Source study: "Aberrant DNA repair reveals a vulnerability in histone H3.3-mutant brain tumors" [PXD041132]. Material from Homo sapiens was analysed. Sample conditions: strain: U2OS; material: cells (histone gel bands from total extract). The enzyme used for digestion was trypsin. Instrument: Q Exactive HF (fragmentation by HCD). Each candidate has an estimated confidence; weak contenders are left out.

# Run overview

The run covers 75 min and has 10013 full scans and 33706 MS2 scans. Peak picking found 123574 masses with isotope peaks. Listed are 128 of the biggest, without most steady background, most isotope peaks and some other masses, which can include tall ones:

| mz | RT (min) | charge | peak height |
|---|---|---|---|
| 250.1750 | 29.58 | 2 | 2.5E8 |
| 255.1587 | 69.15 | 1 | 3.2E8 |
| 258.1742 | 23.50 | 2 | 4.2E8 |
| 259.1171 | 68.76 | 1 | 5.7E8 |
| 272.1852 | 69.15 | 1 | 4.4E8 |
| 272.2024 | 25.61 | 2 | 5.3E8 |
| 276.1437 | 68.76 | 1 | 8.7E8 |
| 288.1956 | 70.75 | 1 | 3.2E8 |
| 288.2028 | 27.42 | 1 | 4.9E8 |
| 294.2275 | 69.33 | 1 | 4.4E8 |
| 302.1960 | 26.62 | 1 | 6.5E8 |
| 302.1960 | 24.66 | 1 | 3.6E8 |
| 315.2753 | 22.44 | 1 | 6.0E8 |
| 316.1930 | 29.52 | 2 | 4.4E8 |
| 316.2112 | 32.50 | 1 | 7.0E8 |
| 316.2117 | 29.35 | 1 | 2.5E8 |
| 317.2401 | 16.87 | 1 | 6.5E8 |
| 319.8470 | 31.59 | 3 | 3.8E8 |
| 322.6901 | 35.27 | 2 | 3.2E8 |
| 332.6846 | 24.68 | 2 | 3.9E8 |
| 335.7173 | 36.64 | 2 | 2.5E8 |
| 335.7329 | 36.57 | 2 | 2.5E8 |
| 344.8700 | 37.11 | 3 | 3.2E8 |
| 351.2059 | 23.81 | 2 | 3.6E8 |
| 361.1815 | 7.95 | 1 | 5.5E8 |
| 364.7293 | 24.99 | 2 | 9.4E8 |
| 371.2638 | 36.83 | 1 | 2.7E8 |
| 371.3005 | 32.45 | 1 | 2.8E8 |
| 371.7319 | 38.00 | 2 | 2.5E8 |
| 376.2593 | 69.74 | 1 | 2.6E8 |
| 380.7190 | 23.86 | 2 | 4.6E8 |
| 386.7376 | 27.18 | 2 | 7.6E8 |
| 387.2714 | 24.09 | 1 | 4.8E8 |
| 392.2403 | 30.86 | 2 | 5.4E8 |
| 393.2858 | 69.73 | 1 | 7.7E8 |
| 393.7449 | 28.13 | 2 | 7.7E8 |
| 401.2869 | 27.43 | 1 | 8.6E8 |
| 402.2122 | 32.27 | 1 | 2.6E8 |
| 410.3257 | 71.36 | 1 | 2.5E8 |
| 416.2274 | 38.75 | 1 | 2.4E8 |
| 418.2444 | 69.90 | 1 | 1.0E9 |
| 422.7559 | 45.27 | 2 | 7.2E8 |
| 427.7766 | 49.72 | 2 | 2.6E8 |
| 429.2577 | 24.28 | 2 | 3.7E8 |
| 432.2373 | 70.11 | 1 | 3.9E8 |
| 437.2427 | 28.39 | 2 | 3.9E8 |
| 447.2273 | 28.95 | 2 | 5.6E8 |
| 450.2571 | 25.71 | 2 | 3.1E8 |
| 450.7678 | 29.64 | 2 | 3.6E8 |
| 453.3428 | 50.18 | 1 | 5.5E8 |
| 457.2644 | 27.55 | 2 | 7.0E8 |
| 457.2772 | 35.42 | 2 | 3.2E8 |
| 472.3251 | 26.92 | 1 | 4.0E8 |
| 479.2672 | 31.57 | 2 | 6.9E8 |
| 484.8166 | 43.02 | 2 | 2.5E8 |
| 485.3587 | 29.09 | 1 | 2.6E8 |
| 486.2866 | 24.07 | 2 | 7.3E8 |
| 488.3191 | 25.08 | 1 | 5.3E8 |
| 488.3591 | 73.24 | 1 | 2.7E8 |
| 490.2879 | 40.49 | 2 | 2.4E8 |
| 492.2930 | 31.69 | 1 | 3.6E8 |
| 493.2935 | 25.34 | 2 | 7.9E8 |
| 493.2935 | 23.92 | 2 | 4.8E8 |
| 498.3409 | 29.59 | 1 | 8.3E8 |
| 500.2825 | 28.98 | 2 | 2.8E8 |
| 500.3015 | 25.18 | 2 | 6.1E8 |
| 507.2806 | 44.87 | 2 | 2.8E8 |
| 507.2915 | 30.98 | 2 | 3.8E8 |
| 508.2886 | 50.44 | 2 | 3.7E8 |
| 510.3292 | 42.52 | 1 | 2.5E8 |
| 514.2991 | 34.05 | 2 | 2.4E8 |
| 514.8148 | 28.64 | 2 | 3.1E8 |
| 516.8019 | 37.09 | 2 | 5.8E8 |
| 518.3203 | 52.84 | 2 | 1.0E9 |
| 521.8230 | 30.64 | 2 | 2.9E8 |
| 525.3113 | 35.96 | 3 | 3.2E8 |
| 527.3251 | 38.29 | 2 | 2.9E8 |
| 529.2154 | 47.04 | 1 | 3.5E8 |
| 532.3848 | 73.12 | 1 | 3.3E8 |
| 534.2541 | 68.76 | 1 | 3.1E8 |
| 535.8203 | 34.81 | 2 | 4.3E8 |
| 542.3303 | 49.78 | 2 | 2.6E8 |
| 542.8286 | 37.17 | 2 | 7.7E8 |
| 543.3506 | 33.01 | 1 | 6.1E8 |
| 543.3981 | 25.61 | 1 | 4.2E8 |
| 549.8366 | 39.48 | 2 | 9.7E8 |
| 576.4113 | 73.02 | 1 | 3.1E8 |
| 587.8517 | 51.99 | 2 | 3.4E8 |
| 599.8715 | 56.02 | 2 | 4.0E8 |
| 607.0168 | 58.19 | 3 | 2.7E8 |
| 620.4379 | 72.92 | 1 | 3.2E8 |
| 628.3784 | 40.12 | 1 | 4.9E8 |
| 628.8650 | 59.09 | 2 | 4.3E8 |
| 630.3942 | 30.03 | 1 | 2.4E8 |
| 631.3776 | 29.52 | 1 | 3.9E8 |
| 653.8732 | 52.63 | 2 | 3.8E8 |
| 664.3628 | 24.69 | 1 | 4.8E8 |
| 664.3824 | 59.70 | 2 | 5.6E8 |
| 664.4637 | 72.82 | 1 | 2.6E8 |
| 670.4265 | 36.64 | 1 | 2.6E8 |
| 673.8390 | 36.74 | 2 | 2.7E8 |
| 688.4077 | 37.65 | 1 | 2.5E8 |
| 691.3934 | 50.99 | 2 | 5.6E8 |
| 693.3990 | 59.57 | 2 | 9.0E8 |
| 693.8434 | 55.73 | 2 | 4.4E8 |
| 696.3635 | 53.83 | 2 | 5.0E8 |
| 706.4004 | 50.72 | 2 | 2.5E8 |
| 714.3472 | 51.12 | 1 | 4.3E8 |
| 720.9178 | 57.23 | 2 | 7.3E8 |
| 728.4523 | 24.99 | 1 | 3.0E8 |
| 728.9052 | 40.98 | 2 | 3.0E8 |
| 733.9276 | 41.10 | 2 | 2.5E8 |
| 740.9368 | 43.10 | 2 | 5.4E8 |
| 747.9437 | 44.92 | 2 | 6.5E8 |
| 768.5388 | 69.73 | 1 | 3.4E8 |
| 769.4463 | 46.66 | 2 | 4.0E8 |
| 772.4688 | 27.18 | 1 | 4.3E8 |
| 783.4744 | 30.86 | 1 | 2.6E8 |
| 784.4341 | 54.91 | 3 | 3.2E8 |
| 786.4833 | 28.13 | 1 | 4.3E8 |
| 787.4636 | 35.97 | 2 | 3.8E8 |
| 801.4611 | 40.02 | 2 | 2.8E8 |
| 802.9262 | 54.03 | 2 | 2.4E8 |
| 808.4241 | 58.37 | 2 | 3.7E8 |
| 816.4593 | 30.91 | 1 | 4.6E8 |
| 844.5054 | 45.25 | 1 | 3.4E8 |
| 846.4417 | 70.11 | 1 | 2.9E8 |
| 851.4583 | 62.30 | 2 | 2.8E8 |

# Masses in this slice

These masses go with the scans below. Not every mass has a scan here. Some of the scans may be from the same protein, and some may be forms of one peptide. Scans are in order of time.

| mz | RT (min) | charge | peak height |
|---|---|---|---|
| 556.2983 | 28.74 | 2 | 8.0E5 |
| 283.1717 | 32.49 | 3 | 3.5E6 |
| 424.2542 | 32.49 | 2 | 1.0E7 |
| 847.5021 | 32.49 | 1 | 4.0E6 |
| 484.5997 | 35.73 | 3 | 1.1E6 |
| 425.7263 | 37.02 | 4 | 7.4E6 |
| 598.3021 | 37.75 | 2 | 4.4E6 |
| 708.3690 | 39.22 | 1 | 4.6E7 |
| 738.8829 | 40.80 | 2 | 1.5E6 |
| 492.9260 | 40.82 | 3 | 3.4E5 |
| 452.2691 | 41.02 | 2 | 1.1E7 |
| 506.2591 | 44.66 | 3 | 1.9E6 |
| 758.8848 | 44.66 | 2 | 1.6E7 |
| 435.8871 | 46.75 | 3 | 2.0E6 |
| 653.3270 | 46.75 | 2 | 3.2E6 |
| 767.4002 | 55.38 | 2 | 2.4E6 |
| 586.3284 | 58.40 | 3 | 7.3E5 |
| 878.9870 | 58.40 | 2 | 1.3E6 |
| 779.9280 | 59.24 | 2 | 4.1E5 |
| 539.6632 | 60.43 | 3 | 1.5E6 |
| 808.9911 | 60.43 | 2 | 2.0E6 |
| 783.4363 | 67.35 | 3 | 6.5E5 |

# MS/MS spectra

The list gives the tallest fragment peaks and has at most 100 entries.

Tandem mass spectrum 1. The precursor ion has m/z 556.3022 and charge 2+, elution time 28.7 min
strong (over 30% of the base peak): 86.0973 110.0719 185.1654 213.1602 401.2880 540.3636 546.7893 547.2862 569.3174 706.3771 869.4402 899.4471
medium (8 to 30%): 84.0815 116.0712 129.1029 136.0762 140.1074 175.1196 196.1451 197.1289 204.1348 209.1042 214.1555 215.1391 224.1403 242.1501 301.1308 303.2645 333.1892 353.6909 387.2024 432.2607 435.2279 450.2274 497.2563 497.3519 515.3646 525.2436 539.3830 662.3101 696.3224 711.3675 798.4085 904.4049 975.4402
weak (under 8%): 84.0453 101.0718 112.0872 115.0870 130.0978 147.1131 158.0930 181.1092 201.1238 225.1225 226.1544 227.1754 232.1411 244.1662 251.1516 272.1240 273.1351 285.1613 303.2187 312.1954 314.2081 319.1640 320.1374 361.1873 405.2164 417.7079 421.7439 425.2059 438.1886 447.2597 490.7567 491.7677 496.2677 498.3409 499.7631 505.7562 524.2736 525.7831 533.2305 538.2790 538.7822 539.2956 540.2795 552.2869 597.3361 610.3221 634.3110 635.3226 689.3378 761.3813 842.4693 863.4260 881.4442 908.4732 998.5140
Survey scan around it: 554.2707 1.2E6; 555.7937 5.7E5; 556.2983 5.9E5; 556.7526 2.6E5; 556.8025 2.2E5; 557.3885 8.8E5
Ion assignments: immonium K-NH3 84.0815, immonium L/I 86.0973, y1-H2O 129.1029, immonium Y 136.0762, y1 147.1131, a2 185.1654, y2 204.1348, b2 213.1602, b3 314.2081, y3 319.1640, y4 447.2597, y8++ 450.2274, y9-H2O++ 490.7567, y9++ 499.7631, y5 610.3221, y6 711.3675, y7 798.4085, y8-H2O 881.4442, y8 899.4471, b8 908.4732, y9 998.5140
What it could be:
#1 IVTSTYKDGK, 0.99

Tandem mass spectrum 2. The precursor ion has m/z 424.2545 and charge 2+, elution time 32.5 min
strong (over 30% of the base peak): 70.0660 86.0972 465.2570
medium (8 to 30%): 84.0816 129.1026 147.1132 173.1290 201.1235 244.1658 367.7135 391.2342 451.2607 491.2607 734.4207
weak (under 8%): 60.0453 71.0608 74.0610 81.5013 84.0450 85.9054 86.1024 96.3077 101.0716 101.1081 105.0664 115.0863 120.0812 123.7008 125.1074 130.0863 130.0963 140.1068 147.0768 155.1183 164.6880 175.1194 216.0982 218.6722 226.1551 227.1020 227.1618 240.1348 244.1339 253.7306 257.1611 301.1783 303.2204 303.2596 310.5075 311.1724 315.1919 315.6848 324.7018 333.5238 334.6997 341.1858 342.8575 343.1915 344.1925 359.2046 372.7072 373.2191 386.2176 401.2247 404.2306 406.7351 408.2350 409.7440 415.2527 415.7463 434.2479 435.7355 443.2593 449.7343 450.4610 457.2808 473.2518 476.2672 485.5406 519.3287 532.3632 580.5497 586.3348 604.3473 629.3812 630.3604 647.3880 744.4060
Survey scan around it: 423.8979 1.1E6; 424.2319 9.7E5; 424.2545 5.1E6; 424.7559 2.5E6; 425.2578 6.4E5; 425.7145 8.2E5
Ion assignments: immonium S 60.0453, immonium P 70.0660, immonium Q-NH3 84.0450, immonium K-NH3 84.0816, immonium L/I 86.0972, immonium Q 101.0716, immonium K 101.1081, immonium F 120.0812, y1-H2O 129.1026, y1-NH3 130.0863, y1 147.1132, a2 173.1290, b2 201.1235, SQ internal 216.0982, y2-H2O 226.1551, y2 244.1658, QK internal 257.1611, b3-H2O 311.1724, y5-NH3++ 315.6848, SQK internal 344.1925, y6-NH3++ 359.2046, y6++ 367.7135, y3 391.2342, QKF internal 404.2306, precursor-H2O++ 415.2527, precursor-NH3++ 415.7463, b4 457.2808, SQKF internal 491.2607, y4 519.3287, b5-H2O 586.3348, b5 604.3473, y5-NH3 630.3604, y5 647.3880, y6 734.4207
What it could be:
#1 LSQKFPK, 0.99

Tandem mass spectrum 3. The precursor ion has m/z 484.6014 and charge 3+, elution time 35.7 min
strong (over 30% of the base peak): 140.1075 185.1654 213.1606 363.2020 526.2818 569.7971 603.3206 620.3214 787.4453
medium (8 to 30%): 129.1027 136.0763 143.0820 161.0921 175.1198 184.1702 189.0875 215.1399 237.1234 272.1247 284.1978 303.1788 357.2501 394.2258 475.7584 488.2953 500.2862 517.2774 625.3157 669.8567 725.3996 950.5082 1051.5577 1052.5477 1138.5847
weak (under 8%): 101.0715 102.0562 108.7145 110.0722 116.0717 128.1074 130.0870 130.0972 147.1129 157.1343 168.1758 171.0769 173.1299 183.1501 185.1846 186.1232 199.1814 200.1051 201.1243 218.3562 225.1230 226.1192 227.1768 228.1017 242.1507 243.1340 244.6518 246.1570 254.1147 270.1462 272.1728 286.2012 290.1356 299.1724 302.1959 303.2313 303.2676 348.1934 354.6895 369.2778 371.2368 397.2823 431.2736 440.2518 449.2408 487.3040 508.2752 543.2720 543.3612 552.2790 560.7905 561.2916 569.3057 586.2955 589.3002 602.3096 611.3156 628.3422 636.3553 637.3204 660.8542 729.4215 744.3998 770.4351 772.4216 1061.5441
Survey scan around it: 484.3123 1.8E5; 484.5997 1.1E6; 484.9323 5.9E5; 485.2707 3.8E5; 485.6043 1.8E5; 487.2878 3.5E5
Relative to scan 1, the neutral mass is about 340.19 Da heavier. The peaks in common include that scan's b2. Moved by the same mass, divided by the ion's charge: scan 1's y4 to 787.4453 (y7 here), y5 to 950.5082 (y8 here), y6 to 1051.5577 (y9 here), y7 to 1138.5847 (y10 here), y8++ to 620.3214 (y11++ here).
Ion assignments: immonium Y 136.0763, TS-CO internal 161.0921, TS-H2O internal 171.0769, VT-CO internal 173.1299, y1 175.1198, a2 185.1654, GK internal 186.1232, TS internal 189.0875, VT internal 201.1243, b2 213.1606, y5++ 244.6518, y2 246.1570, TST-H2O internal 272.1247, TST internal 290.1356, y3 303.1788, YK(prop) internal 348.1934, y7++ 394.2258, y4 431.2736, TYK(prop) internal 449.2408, y8++ 475.7584, y5 488.2953, y9-H2O++ 517.2774, y9++ 526.2818, y10-H2O++ 560.7905, y10-H2O++ 13C 561.2916, y10++ 569.7971, y6-NH3 586.2955, y6 603.3206, y11-H2O++ 611.3156, y11++ 620.3214, y12-H2O++ 660.8542, y12++ 669.8567, y7 787.4453, y8 950.5082, y9 1051.5577, y10 1138.5847
What it could be:
#1 IVTSTYK(prop)DGKGAR, 0.90

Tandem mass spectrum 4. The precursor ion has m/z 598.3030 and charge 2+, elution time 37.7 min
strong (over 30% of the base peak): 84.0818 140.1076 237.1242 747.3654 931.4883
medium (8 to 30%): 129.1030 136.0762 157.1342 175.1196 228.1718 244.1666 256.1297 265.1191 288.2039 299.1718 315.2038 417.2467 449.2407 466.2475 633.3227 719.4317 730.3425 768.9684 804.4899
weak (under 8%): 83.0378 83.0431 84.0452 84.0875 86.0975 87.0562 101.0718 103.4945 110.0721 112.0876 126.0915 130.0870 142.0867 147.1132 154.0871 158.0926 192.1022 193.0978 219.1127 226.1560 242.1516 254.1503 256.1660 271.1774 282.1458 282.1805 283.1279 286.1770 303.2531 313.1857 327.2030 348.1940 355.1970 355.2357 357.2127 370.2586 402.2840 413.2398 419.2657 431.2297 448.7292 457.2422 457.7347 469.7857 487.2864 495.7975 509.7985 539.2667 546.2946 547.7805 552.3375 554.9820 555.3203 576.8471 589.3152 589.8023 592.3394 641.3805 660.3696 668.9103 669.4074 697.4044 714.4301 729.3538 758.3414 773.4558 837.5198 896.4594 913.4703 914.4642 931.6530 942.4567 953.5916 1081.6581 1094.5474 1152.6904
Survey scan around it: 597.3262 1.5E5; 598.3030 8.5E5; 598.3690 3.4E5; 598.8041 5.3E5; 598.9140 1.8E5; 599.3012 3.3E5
Ion assignments: immonium E-H2O 84.0452, immonium L/I 86.0975, immonium N 87.0562, immonium R-NH3 112.0876, immonium Y 136.0762, y1-NH3 158.0926, y1 175.1196, a2 237.1242, b2 265.1191, y2-NH3 271.1774, b4++ 282.1458, y2 288.2039, K(prop)N internal 299.1718, YK(prop) internal 348.1940, y3 417.2467, b3-H2O 431.2297, b3 449.2407, y7-H2O++ 457.2422, y7-NH3++ 457.7347, y7++ 466.2475, y8-NH3++ 539.2667, y4 546.2946, y8++ 547.7805, y5 633.3227, y6-H2O 729.3538, y6-NH3 730.3425, y6 747.3654, y7-H2O 913.4703, y7-NH3 914.4642, y7 931.4883, y8 1094.5474
What it could be:
#1 TYK(prop)NSEELR, 0.90

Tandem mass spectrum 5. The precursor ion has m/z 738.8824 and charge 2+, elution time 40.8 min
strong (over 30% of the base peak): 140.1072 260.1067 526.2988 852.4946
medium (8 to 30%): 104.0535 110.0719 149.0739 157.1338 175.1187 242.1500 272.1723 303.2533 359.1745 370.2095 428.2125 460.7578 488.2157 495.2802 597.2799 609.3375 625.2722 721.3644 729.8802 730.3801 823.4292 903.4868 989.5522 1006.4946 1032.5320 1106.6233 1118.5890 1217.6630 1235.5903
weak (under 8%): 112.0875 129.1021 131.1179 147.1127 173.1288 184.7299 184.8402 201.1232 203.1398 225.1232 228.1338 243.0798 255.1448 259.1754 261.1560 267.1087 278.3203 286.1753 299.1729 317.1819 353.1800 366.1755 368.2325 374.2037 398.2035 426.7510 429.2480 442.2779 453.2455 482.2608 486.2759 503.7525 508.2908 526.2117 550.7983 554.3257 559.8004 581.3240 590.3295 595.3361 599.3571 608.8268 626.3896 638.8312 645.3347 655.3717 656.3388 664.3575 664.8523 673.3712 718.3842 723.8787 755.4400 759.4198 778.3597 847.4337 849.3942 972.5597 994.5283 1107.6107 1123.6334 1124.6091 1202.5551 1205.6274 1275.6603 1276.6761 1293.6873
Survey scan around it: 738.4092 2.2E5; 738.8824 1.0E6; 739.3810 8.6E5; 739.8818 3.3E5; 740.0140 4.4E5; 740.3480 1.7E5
Ion assignments: immonium M 104.0535, immonium H 110.0719, immonium R-NH3 112.0875, y1 175.1187, QV internal 228.1338, b2-NH3 243.0798, y2-NH3 255.1448, b2 260.1067, EH internal 267.1087, y2 272.1723, b3 359.1745, VEH internal 366.1755, y7++ 426.7510, y4 442.2779, PEK(prop)A internal 482.2608, y8-H2O++ 486.2759, b4 488.2157, y8++ 495.2802, y9-H2O++ 550.7983, y9++ 559.8004, a5 597.2799, y10++ 609.3375, b5 625.2722, y11-H2O++ 664.3575, y11-NH3++ 664.8523, y11++ 673.3712, precursor-H2O++ 729.8802, precursor-NH3++ 730.3801, y6 755.4400, y7 852.4946, y8 989.5522, y9 1118.5890, y10 1217.6630
What it could be:
#1 MQVEHPEK(prop)AVPR, 0.90

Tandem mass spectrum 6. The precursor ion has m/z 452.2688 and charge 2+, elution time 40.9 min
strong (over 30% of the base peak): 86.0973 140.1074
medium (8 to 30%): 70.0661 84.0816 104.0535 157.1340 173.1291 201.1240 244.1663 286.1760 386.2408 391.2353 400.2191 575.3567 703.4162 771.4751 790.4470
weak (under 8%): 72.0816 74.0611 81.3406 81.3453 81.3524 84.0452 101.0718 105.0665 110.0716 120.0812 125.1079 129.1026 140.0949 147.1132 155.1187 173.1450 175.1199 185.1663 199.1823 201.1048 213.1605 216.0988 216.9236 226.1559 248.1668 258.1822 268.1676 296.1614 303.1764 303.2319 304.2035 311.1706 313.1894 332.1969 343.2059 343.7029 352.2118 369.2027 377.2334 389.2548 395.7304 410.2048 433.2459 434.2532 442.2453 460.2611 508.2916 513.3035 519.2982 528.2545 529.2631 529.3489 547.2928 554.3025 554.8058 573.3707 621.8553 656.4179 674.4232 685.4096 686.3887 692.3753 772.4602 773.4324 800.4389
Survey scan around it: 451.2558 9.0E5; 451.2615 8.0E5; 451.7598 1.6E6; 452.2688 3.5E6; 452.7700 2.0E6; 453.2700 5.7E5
Relative to scan 2, this peptide measures about 56.03 Da heavier. Recurring here: that scan's b2, y1, y2 and y3. Shifted by that mass, divided by the ion's charge: that scan's b4 to 513.3035, y4 to 575.3567, y5 to 703.4162, y6 to 790.4470, y6++ to 395.7304.
Ion assignments: immonium P 70.0661, immonium Q-NH3 84.0452, immonium K-NH3 84.0816, immonium L/I 86.0973, immonium Q 101.0718, immonium F 120.0812, y1-H2O 129.1026, y1 147.1132, a2 173.1291, b2 201.1240, SQ internal 216.0988, y2-H2O 226.1559, y2 244.1663, K(prop)F-CO internal 304.2035, b3-H2O 311.1706, QK(prop) internal 313.1894, K(prop)F internal 332.1969, y5++ 352.2118, y3 391.2353, y6++ 395.7304, SQK(prop) internal 400.2191, b4 513.3035, SQK(prop)F internal 547.2928, y4 575.3567, y5-NH3 686.3887, y5 703.4162, y6 790.4470
What it could be:
#1 LSQK(prop)FPK, 0.90

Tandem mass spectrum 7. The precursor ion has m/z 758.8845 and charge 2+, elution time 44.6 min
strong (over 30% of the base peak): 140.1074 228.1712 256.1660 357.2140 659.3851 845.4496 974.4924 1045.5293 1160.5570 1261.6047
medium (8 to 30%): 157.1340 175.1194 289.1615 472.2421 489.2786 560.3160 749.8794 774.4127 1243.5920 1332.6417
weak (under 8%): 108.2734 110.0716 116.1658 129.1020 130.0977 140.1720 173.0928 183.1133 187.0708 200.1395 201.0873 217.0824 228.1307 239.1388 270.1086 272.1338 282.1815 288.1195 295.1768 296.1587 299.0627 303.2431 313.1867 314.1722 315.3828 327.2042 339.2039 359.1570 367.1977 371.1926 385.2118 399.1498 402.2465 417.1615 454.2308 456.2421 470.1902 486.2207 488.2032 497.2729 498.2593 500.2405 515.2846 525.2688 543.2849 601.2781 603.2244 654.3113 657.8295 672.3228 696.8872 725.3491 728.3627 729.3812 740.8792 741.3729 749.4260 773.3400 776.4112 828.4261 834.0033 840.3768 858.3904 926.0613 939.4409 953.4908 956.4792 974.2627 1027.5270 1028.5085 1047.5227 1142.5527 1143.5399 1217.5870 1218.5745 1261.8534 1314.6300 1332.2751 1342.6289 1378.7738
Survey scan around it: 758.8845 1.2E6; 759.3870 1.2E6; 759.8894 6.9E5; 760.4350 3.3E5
Ion assignments: a1 157.1340, AT internal 173.0928, y1 175.1194, DA internal 187.0708, AE internal 201.0873, TD internal 217.0824, a2 228.1712, b2-NH3 239.1388, b2 256.1660, ATD-H2O internal 270.1086, y2-NH3 272.1338, ATD internal 288.1195, y2 289.1615, b3-H2O 339.2039, b3 357.2140, ATDA internal 359.1570, y3 402.2465, TDAE internal 417.1615, b4-H2O 454.2308, b4 472.2421, y4 489.2786, b5-H2O 525.2688, y5 560.3160, b6-H2O 654.3113, y6 659.3851, b6 672.3228, b7-H2O 725.3491, precursor-H2O++ 749.8794, y7 774.4127, y8-NH3 828.4261, b8-H2O 840.3768, y8 845.4496, b8 858.3904, b9-H2O 939.4409, y9-H2O 956.4792, y9 974.4924, y10-H2O 1027.5270, y10 1045.5293, y11-H2O 1142.5527, y11-NH3 1143.5399, y11 1160.5570, y12-H2O 1243.5920, y12 1261.6047, y13-H2O 1314.6300, y13 1332.6417
What it could be:
#1 K(prop)ATDAEADVASLNR, 0.90

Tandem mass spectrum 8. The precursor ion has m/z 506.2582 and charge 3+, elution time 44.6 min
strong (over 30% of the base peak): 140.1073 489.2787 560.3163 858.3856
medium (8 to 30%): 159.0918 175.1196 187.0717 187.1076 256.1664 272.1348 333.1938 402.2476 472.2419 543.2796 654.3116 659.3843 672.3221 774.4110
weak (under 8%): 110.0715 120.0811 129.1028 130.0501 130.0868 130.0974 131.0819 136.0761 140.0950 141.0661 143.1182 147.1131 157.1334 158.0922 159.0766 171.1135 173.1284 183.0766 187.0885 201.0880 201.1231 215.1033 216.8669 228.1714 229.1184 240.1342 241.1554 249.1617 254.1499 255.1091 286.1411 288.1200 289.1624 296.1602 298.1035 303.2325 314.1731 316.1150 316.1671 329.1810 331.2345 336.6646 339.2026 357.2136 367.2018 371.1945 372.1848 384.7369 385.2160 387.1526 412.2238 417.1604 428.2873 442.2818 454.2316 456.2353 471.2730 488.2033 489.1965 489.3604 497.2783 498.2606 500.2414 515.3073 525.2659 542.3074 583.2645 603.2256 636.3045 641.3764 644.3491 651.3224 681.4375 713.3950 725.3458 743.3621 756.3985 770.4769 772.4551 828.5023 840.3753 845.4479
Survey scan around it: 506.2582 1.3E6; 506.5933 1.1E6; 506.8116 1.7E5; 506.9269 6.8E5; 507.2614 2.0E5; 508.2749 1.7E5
Same neutral mass as scan 7, in a different charge state and at about the same time. A modification may sit on another residue here, which would move the fragments between the two sites. The peaks in common include scan 7's y1, y2, y3, y4, y5, y6, y7 and y8.
Ion assignments: AS-CO internal 131.0819, AS-H2O internal 141.0661, VA-CO internal 143.1182, a1 157.1334, y1-NH3 158.0922, AS internal 159.0766, VA internal 171.1135, SL-CO internal 173.1284, y1 175.1196, AE-H2O internal 183.0766, DA internal 187.0717, DV-CO internal 187.1076, AE internal 201.0880, SL internal 201.1231, DV internal 215.1033, a2 228.1714, b2 256.1664, y2-NH3 272.1348, ADV internal 286.1411, ATD internal 288.1200, y2 289.1624, DAE-H2O internal 298.1035, DAE internal 316.1150, b6++ 336.6646, b3-H2O 339.2026, b3 357.2136, b7++ 372.1848, y3-NH3 385.2160, DAEA internal 387.1526, y3 402.2476, TDAE internal 417.1604, b4-H2O 454.2316, y4-H2O 471.2730, b4 472.2419, y4 489.2787, b5-H2O 525.2659, y5-H2O 542.3074, b5 543.2796, y5 560.3163, y6-H2O 641.3764, b6-H2O 654.3116, y6 659.3843, b6 672.3221, b7-H2O 725.3458, b7 743.3621, y7-H2O 756.3985, y7 774.4110, b8-H2O 840.3753, y8 845.4479, b8 858.3856
What it could be:
#1 (prop)-KATDAEADVASLNR, 0.65
#2 K(prop)ATDAEADVASLNR, 0.15
#3 none of these, 0.20

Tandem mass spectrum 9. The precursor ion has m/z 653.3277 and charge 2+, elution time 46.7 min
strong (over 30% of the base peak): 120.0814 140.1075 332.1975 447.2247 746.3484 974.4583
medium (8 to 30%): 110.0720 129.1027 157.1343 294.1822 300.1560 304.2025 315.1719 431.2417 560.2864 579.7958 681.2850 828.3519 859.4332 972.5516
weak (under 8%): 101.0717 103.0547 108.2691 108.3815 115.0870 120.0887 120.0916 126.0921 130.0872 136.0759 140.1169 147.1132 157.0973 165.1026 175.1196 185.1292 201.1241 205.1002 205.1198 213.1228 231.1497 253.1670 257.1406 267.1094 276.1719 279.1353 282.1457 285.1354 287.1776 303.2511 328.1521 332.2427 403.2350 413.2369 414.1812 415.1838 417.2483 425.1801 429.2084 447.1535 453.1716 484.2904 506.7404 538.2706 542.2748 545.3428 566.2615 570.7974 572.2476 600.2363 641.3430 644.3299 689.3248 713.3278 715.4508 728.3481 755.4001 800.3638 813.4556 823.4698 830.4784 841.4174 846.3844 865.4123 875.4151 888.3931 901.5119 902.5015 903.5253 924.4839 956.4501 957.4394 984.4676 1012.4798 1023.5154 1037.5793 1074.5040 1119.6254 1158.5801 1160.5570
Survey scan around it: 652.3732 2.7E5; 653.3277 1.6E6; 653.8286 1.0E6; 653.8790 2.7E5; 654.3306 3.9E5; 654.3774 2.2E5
Ion assignments: immonium H 110.0720, immonium F 120.0814, y1-H2O 129.1027, y1-NH3 130.0872, y1 147.1132, HF-CO internal 257.1406, EH internal 267.1094, y2-H2O 276.1719, HF internal 285.1354, y2 294.1822, K(prop)D internal 300.1560, a2 304.2025, b2-NH3 315.1719, b2 332.1975, EHF internal 414.1812, DLGE internal 415.1838, y3 431.2417, b3 447.2247, GEEH internal 453.1716, b8++ 506.7404, y4-H2O 542.2748, y4 560.2864, y9++ 579.7958, precursor-H2O++ 644.3299, y5 689.3248, y6 746.3484, y7-H2O 841.4174, y7 859.4332, b7 875.4151, y8-H2O 956.4501, y8-NH3 957.4394, y8 974.4583, b8 1012.4798, y9 1158.5801
What it could be:
#1 FK(prop)DLGEEHFK, 0.90

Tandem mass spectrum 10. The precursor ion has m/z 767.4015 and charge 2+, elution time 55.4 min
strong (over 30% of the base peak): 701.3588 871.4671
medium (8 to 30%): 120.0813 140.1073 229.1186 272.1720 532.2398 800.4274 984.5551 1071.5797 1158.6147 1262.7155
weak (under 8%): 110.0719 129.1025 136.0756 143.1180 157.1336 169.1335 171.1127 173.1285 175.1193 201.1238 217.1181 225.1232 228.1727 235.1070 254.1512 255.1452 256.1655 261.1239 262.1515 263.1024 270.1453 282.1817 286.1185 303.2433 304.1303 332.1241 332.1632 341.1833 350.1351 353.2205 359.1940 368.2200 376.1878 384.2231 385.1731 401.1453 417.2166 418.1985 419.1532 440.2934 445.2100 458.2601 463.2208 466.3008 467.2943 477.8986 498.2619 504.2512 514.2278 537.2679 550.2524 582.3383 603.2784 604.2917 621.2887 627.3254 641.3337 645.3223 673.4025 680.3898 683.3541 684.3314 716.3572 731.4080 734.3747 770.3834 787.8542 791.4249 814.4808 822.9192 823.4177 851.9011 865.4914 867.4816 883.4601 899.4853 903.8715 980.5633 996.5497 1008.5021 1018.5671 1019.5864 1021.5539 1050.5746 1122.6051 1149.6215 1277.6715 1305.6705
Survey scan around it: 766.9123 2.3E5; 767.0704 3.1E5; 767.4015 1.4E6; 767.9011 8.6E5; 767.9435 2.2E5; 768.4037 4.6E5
Ion assignments: immonium F 120.0813, AV-CO internal 143.1180, AV internal 171.1127, y1 175.1193, a2 201.1238, b2 229.1186, FS internal 235.1070, VPG internal 254.1512, y2-NH3 255.1452, DF internal 263.1024, y2 272.1720, DFS-H2O internal 332.1241, DFS internal 350.1351, SSIA internal 359.1940, b3 376.1878, b4-H2O 445.2100, b4 463.2208, b5-H2O 532.2398, b5 550.2524, b6-H2O 645.3223, y7-H2O 683.3541, y7-NH3 684.3314, y7 701.3588, b7-H2O 716.3572, b7 734.3747, y8 800.4274, y9 871.4671, y10 984.5551, y11 1071.5797, y12 1158.6147
What it could be:
#1 IDFSSIAVPGTSSPR, 0.99

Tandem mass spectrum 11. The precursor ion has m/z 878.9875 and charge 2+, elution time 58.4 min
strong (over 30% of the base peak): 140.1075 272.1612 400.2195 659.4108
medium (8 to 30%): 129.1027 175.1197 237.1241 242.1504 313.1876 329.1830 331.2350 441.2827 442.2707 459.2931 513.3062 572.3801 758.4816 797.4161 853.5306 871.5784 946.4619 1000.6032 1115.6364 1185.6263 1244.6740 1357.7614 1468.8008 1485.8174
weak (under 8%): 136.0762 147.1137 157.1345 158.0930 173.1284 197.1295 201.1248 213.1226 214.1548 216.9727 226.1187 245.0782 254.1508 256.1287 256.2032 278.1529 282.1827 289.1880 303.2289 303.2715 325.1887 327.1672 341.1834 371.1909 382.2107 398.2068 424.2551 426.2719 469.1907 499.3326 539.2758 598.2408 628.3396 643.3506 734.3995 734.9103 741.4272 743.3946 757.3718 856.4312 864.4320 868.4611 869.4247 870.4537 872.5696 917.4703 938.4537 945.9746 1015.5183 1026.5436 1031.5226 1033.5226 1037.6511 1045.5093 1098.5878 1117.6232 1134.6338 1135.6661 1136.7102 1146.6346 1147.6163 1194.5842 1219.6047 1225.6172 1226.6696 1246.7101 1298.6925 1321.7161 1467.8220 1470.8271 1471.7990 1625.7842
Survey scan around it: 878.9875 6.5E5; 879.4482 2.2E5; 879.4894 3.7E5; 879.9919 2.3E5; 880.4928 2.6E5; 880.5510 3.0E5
Ion assignments: y1-H2O 129.1027, y1 147.1137, SL-CO internal 173.1284, SL internal 201.1248, QL-CO internal 214.1548, QL internal 242.1504, ED internal 245.0782, b2-H2O 254.1508, b2 272.1612, K(prop)Q internal 313.1876, SLQ internal 329.1830, y2 331.2350, QLE internal 371.1909, b3-H2O 382.2107, b3 400.2195, K(prop)QL internal 426.2719, y3-H2O 441.2827, y3-NH3 442.2707, y3 459.2931, b4 513.3062, y4 572.3801, y5 659.4108, y12-H2O++ 734.3995, y12-NH3++ 734.9103, b6 757.3718, y6 758.4816, b13-NH3++ 797.4161, y7 871.5784, y8 1000.6032, b9 1098.5878, y9 1115.6364, y10-H2O 1226.6696, y10 1244.6740, b11 1298.6925, y11 1357.7614, y12-H2O 1467.8220, y12-NH3 1468.8008, y12 1485.8174
What it could be:
#1 SK(prop)QLEDELVSLQK(prop)K, 0.90

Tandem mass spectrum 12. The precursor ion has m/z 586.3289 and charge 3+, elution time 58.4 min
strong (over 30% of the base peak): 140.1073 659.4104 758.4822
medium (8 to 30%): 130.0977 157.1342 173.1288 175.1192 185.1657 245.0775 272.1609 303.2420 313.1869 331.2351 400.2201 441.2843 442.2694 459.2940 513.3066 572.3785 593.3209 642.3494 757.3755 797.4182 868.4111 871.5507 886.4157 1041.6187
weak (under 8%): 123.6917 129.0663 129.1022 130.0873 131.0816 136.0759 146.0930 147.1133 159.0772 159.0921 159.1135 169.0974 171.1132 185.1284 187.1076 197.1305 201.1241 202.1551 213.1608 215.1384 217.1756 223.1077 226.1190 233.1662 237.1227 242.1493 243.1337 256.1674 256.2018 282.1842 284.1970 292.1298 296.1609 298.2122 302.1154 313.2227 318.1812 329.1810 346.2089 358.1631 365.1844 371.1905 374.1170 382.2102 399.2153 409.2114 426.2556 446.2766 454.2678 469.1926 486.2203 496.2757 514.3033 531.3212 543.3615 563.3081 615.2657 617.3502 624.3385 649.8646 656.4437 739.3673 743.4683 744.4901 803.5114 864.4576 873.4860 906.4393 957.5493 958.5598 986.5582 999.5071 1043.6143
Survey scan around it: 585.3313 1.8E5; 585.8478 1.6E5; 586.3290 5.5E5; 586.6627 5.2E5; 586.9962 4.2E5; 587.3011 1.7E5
The same neutral mass as scan 11, at another charge and at about the same time. Shared peaks include scan 11's b4, b6, y1, y2, y3, y4, y5 and y6.
Ion assignments: y1-H2O 129.1022, y1-NH3 130.0873, y1 147.1133, VS-CO internal 159.1135, VS-H2O internal 169.0974, SL-CO internal 173.1288, LV-CO internal 185.1657, VS internal 187.1076, SL internal 201.1241, LV internal 213.1608, LE-CO internal 215.1384, QL internal 242.1493, LE internal 243.1337, ED internal 245.0775, b2 272.1609, K(prop)Q internal 313.1869, y2-H2O 313.2227, SLQ internal 329.1810, y2 331.2351, LED internal 358.1631, QLE internal 371.1905, b3-H2O 382.2102, b3 400.2201, y3-H2O 441.2843, y3-NH3 442.2694, y3 459.2940, QLED internal 486.2203, b4-NH3 496.2757, b4 513.3066, y4 572.3785, b5-H2O 624.3385, b5 642.3494, y5 659.4104, b6-H2O 739.3673, b6 757.3755, y6 758.4822, b13-NH3++ 797.4182, b7-H2O 868.4111, b7 886.4157, b8 999.5071
What it could be:
#1 SK(prop)QLEDELVSLQK(prop)K, 0.80
#2 none of these, 0.20

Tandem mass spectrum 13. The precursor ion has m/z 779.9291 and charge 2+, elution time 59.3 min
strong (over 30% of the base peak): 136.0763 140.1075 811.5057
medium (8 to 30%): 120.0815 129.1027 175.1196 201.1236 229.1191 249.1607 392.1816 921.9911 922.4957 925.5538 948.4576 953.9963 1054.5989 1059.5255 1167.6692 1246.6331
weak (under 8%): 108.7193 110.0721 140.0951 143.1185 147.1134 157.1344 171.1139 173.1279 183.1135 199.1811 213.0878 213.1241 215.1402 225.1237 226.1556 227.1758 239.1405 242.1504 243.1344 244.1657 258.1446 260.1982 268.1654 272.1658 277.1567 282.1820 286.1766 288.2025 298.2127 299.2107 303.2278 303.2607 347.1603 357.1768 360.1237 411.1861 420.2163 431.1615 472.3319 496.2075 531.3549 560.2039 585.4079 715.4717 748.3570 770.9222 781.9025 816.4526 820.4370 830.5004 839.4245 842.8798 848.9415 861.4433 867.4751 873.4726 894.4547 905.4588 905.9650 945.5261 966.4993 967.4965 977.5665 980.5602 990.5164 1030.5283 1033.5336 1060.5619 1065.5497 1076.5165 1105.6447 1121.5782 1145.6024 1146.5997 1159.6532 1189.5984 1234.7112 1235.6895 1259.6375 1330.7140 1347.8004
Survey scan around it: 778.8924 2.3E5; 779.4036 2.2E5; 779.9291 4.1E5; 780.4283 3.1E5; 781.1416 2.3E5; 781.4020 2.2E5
Ion assignments: immonium Y 136.0763, y1 175.1196, a2 201.1236, b2 229.1191, y2 288.2025, LEN internal 357.1768, b3 392.1816, y3 472.3319, y4 585.4079, b6 748.3570, precursor-H2O++ 770.9222, y6 811.5057, y7 925.5538, y8 1054.5989, y9 1167.6692, y10 1330.7140
What it could be:
#1 DLYLENPEIK(prop)IR, 0.90

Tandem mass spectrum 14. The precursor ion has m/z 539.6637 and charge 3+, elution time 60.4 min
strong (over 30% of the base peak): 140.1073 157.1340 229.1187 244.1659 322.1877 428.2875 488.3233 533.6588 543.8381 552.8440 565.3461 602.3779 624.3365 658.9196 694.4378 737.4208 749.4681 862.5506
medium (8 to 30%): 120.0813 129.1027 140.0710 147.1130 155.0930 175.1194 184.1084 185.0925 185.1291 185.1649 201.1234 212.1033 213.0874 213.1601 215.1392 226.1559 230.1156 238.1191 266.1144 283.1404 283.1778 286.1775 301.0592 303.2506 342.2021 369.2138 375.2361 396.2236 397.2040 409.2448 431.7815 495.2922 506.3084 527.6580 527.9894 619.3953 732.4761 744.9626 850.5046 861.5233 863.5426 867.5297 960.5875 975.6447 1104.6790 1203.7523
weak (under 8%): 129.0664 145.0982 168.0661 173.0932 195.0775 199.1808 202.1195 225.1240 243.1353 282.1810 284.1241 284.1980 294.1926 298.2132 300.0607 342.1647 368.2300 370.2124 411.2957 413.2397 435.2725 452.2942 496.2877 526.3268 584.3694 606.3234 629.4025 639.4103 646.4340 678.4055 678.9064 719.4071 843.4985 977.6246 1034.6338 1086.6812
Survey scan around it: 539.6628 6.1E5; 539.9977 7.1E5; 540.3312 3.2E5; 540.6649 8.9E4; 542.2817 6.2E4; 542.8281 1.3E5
Ion assignments: y1-H2O 129.1027, TA-CO internal 145.0982, y1 147.1130, AL-CO internal 157.1340, TA internal 173.0932, AL internal 185.1291, LV-CO internal 185.1649, VE-CO internal 201.1234, a2 202.1195, b2-H2O 212.1033, b2-NH3 213.0874, LV internal 213.1601, EL-CO internal 215.1392, EL-H2O internal 225.1240, y2-H2O 226.1559, VE internal 229.1187, b2 230.1156, EL internal 243.1353, y2 244.1659, K(prop)P internal 282.1810, b3-H2O 283.1404, y4++ 283.1778, b3-NH3 284.1241, ALV internal 284.1980, TAL internal 286.1775, K(prop)H-CO internal 294.1926, LK(prop) internal 298.2132, K(prop)H internal 322.1877, LVE internal 342.2021, y5++ 375.2361, b4-H2O 396.2236, LLK(prop) internal 411.2957, ALVE internal 413.2397, y3 428.2875, y6++ 431.7815, LK(prop)H internal 435.2725, y7++ 488.3233, b5-H2O 495.2922, K(prop)HK(prop) internal 506.3084, precursor-H2O+++ 533.6588, y8-H2O++ 543.8381, y8++ 552.8440, y4 565.3461, y9++ 602.3779, LK(prop)HK(prop) internal 619.3953, b6-H2O 624.3365, y10++ 658.9196, b11-H2O++ 678.4055, b11-H2O++ 13C 678.9064, y11++ 694.4378, b7-H2O 737.4208, y12++ 744.9626, y5 749.4681, b8-H2O 850.5046, y6 862.5506, y7 975.6447, b9-H2O 1034.6338, y8 1104.6790, y9 1203.7523
What it could be:
#1 QTALVELLK(prop)HK(prop)PK, 0.90

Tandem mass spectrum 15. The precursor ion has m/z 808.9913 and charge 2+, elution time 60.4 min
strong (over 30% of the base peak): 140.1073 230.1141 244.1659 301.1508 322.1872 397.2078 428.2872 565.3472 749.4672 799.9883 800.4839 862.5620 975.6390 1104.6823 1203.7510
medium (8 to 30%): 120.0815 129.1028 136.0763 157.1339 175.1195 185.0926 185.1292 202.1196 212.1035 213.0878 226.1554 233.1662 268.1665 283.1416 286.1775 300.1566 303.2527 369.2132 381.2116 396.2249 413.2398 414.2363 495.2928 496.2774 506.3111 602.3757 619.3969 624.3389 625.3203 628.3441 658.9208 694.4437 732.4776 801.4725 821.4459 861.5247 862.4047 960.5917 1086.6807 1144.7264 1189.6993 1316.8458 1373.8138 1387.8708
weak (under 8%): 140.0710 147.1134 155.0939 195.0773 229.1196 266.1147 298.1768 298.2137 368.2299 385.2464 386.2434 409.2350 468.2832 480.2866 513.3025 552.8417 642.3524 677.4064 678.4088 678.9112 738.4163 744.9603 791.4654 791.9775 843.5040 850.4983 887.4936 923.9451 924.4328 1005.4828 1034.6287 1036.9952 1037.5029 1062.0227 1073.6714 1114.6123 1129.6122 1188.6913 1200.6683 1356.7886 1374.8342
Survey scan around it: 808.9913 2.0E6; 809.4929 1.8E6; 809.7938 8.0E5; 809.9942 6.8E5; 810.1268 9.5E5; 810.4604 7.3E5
The same neutral mass as scan 14, at another charge and at about the same time. The peaks in common include scan 14's y7, y8, y8++, y9, y9++, y10++, y11++ and y12++.
Ion assignments: y1-H2O 129.1028, y1 147.1134, AL-CO internal 157.1339, AL internal 185.1292, a2 202.1196, b2-H2O 212.1035, b2-NH3 213.0878, y2-H2O 226.1554, VE internal 229.1196, b2 230.1141, y2 244.1659, TAL-H2O internal 268.1665, b3-H2O 283.1416, TAL internal 286.1775, LK(prop) internal 298.2137, b3 301.1508, K(prop)H internal 322.1872, TALV internal 385.2464, a4 386.2434, b4-H2O 396.2249, b4-NH3 397.2078, ALVE internal 413.2398, b4 414.2363, y3 428.2872, b5-H2O 495.2928, b5-NH3 496.2774, K(prop)HK(prop) internal 506.3111, b5 513.3025, y8++ 552.8417, y4 565.3472, y9++ 602.3757, LK(prop)HK(prop) internal 619.3969, b6-H2O 624.3389, b6-NH3 625.3203, b6 642.3524, y10++ 658.9208, b11-H2O++ 678.4088, b11-H2O++ 13C 678.9112, y11++ 694.4437, y12++ 744.9603, y5 749.4672, precursor-H2O++ 799.9883, precursor-NH3++ 800.4839, b8-H2O 850.4983, y6 862.5620, y7 975.6390, b9-H2O 1034.6287, y8-H2O 1086.6807, y8 1104.6823, b10 1189.6993, y9 1203.7510, y10 1316.8458, b11-NH3 1356.7886, b11 1373.8138, y11 1387.8708
What it could be:
#1 QTALVELLK(prop)HK(prop)PK, 0.90

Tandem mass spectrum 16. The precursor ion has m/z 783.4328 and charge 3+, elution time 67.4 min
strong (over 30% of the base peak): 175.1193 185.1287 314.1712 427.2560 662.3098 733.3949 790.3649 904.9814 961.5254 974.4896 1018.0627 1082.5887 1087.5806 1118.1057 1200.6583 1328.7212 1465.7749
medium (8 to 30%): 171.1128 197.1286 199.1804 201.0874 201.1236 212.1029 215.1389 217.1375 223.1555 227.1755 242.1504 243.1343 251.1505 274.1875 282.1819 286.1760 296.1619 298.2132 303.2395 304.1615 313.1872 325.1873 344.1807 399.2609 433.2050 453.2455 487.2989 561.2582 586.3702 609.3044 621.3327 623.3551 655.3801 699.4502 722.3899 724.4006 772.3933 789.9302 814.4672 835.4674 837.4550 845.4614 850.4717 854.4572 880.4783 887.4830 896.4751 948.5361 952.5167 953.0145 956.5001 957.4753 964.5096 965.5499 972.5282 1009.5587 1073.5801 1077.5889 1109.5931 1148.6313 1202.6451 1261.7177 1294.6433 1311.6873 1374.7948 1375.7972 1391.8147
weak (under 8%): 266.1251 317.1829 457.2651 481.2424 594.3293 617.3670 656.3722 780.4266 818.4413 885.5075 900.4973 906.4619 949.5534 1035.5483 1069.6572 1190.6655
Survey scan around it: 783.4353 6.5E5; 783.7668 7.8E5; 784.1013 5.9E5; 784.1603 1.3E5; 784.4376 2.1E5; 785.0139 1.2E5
Ion assignments: y1 175.1193, b2 185.1287, LT-H2O internal 197.1286, LL-CO internal 199.1804, AE internal 201.0874, LT internal 215.1389, LH-CO internal 223.1555, LL internal 227.1755, QL internal 242.1504, EL internal 243.1343, LH internal 251.1505, HQ internal 266.1251, a3 286.1760, b3-H2O 296.1619, IK(prop) internal 298.2132, y2 304.1615, K(prop)Q internal 313.1872, b3 314.1712, LTE internal 344.1807, a4 399.2609, b4 427.2560, y3 433.2050, ELLT internal 457.2651, TELH internal 481.2424, y4 561.2582, y5 662.3098, y11++ 733.3949, y12++ 789.9302, y6 790.3649, y13++ 854.4572, b15-H2O++ 885.5075, y14-NH3++ 896.4751, y14++ 904.9814, y15-H2O++ 952.5167, y15-NH3++ 953.0145, y7-NH3 957.4753, y15++ 961.5254, y7 974.4896, y16-NH3++ 1009.5587, y16++ 1018.0627, y17-H2O++ 1073.5801, y17++ 1082.5887, y8 1087.5806, y18-NH3++ 1109.5931, y18++ 1118.1057, b10 1148.6313, y9 1200.6583, b11 1261.7177, y10-NH3 1311.6873, y10 1328.7212, b12 1374.7948, b12 13C 1375.7972, y11 1465.7749
What it could be:
#1 IAELLTELHQLIK(prop)QTQEER, 0.90

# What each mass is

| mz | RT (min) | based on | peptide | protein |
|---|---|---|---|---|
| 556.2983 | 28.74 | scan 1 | IVTSTYKDGK | CTSZ |
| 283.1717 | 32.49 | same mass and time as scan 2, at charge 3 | LSQKFPK | ALB of Bos taurus, a contaminant |
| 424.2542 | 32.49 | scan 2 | LSQKFPK | ALB of Bos taurus, a contaminant |
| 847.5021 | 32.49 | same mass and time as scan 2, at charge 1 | LSQKFPK | ALB of Bos taurus, a contaminant |
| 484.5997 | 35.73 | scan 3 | IVTSTYK(prop)DGKGAR | CTSZ |
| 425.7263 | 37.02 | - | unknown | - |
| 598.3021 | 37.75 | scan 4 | TYK(prop)NSEELR | PSMF1 |
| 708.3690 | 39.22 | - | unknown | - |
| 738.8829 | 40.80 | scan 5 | MQVEHPEK(prop)AVPR | COLGALT1 |
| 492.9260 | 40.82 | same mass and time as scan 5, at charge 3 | MQVEHPEK(prop)AVPR | COLGALT1 |
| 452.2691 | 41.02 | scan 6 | LSQK(prop)FPK | ALB of Bos taurus, a contaminant |
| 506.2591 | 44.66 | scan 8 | (prop)-KATDAEADVASLNR (uncertain) | TPM1 (or a close relative), if the peptide is right |
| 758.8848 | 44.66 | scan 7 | K(prop)ATDAEADVASLNR | TPM1 (or a close relative) |
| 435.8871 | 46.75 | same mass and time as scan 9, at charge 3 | FK(prop)DLGEEHFK | ALB of Bos taurus, a contaminant |
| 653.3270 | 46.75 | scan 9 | FK(prop)DLGEEHFK | ALB of Bos taurus, a contaminant |
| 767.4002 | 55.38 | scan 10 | IDFSSIAVPGTSSPR | DDI2 |
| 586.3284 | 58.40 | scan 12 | SK(prop)QLEDELVSLQK(prop)K (uncertain) | TPM1, if the peptide is right |
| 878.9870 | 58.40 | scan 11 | SK(prop)QLEDELVSLQK(prop)K | TPM1 |
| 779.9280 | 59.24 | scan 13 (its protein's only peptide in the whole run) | DLYLENPEIK(prop)IR | TGM2 (rests on one peptide) |
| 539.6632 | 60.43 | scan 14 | QTALVELLK(prop)HK(prop)PK | ALB of Bos taurus, a contaminant |
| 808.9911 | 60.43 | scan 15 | QTALVELLK(prop)HK(prop)PK | ALB of Bos taurus, a contaminant |
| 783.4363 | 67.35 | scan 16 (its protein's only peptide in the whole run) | IAELLTELHQLIK(prop)QTQEER | SGF29 (rests on one peptide) |

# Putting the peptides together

- Scans 1 and 3: 2 peptides of Cathepsin Z (CTSZ, Q9UBR2). These scans cover residues 275-287 of its 303 residues.
- Scans 2, 6, 9, 14 and 15: 3 peptides of Albumin (ALB, P02769, Bos taurus), a common contaminant. These scans cover residues 35-44, 242-248 and 549-561 of its 607 residues.
- Scans 7 and 11: 2 peptides of Tropomyosin alpha-1 chain (TPM1, P09493). These scans cover residues 36-49 and 77-90 of its 284 residues. 1 of the peptides could also come from a close relative. Scans 8 and 12 may belong here too.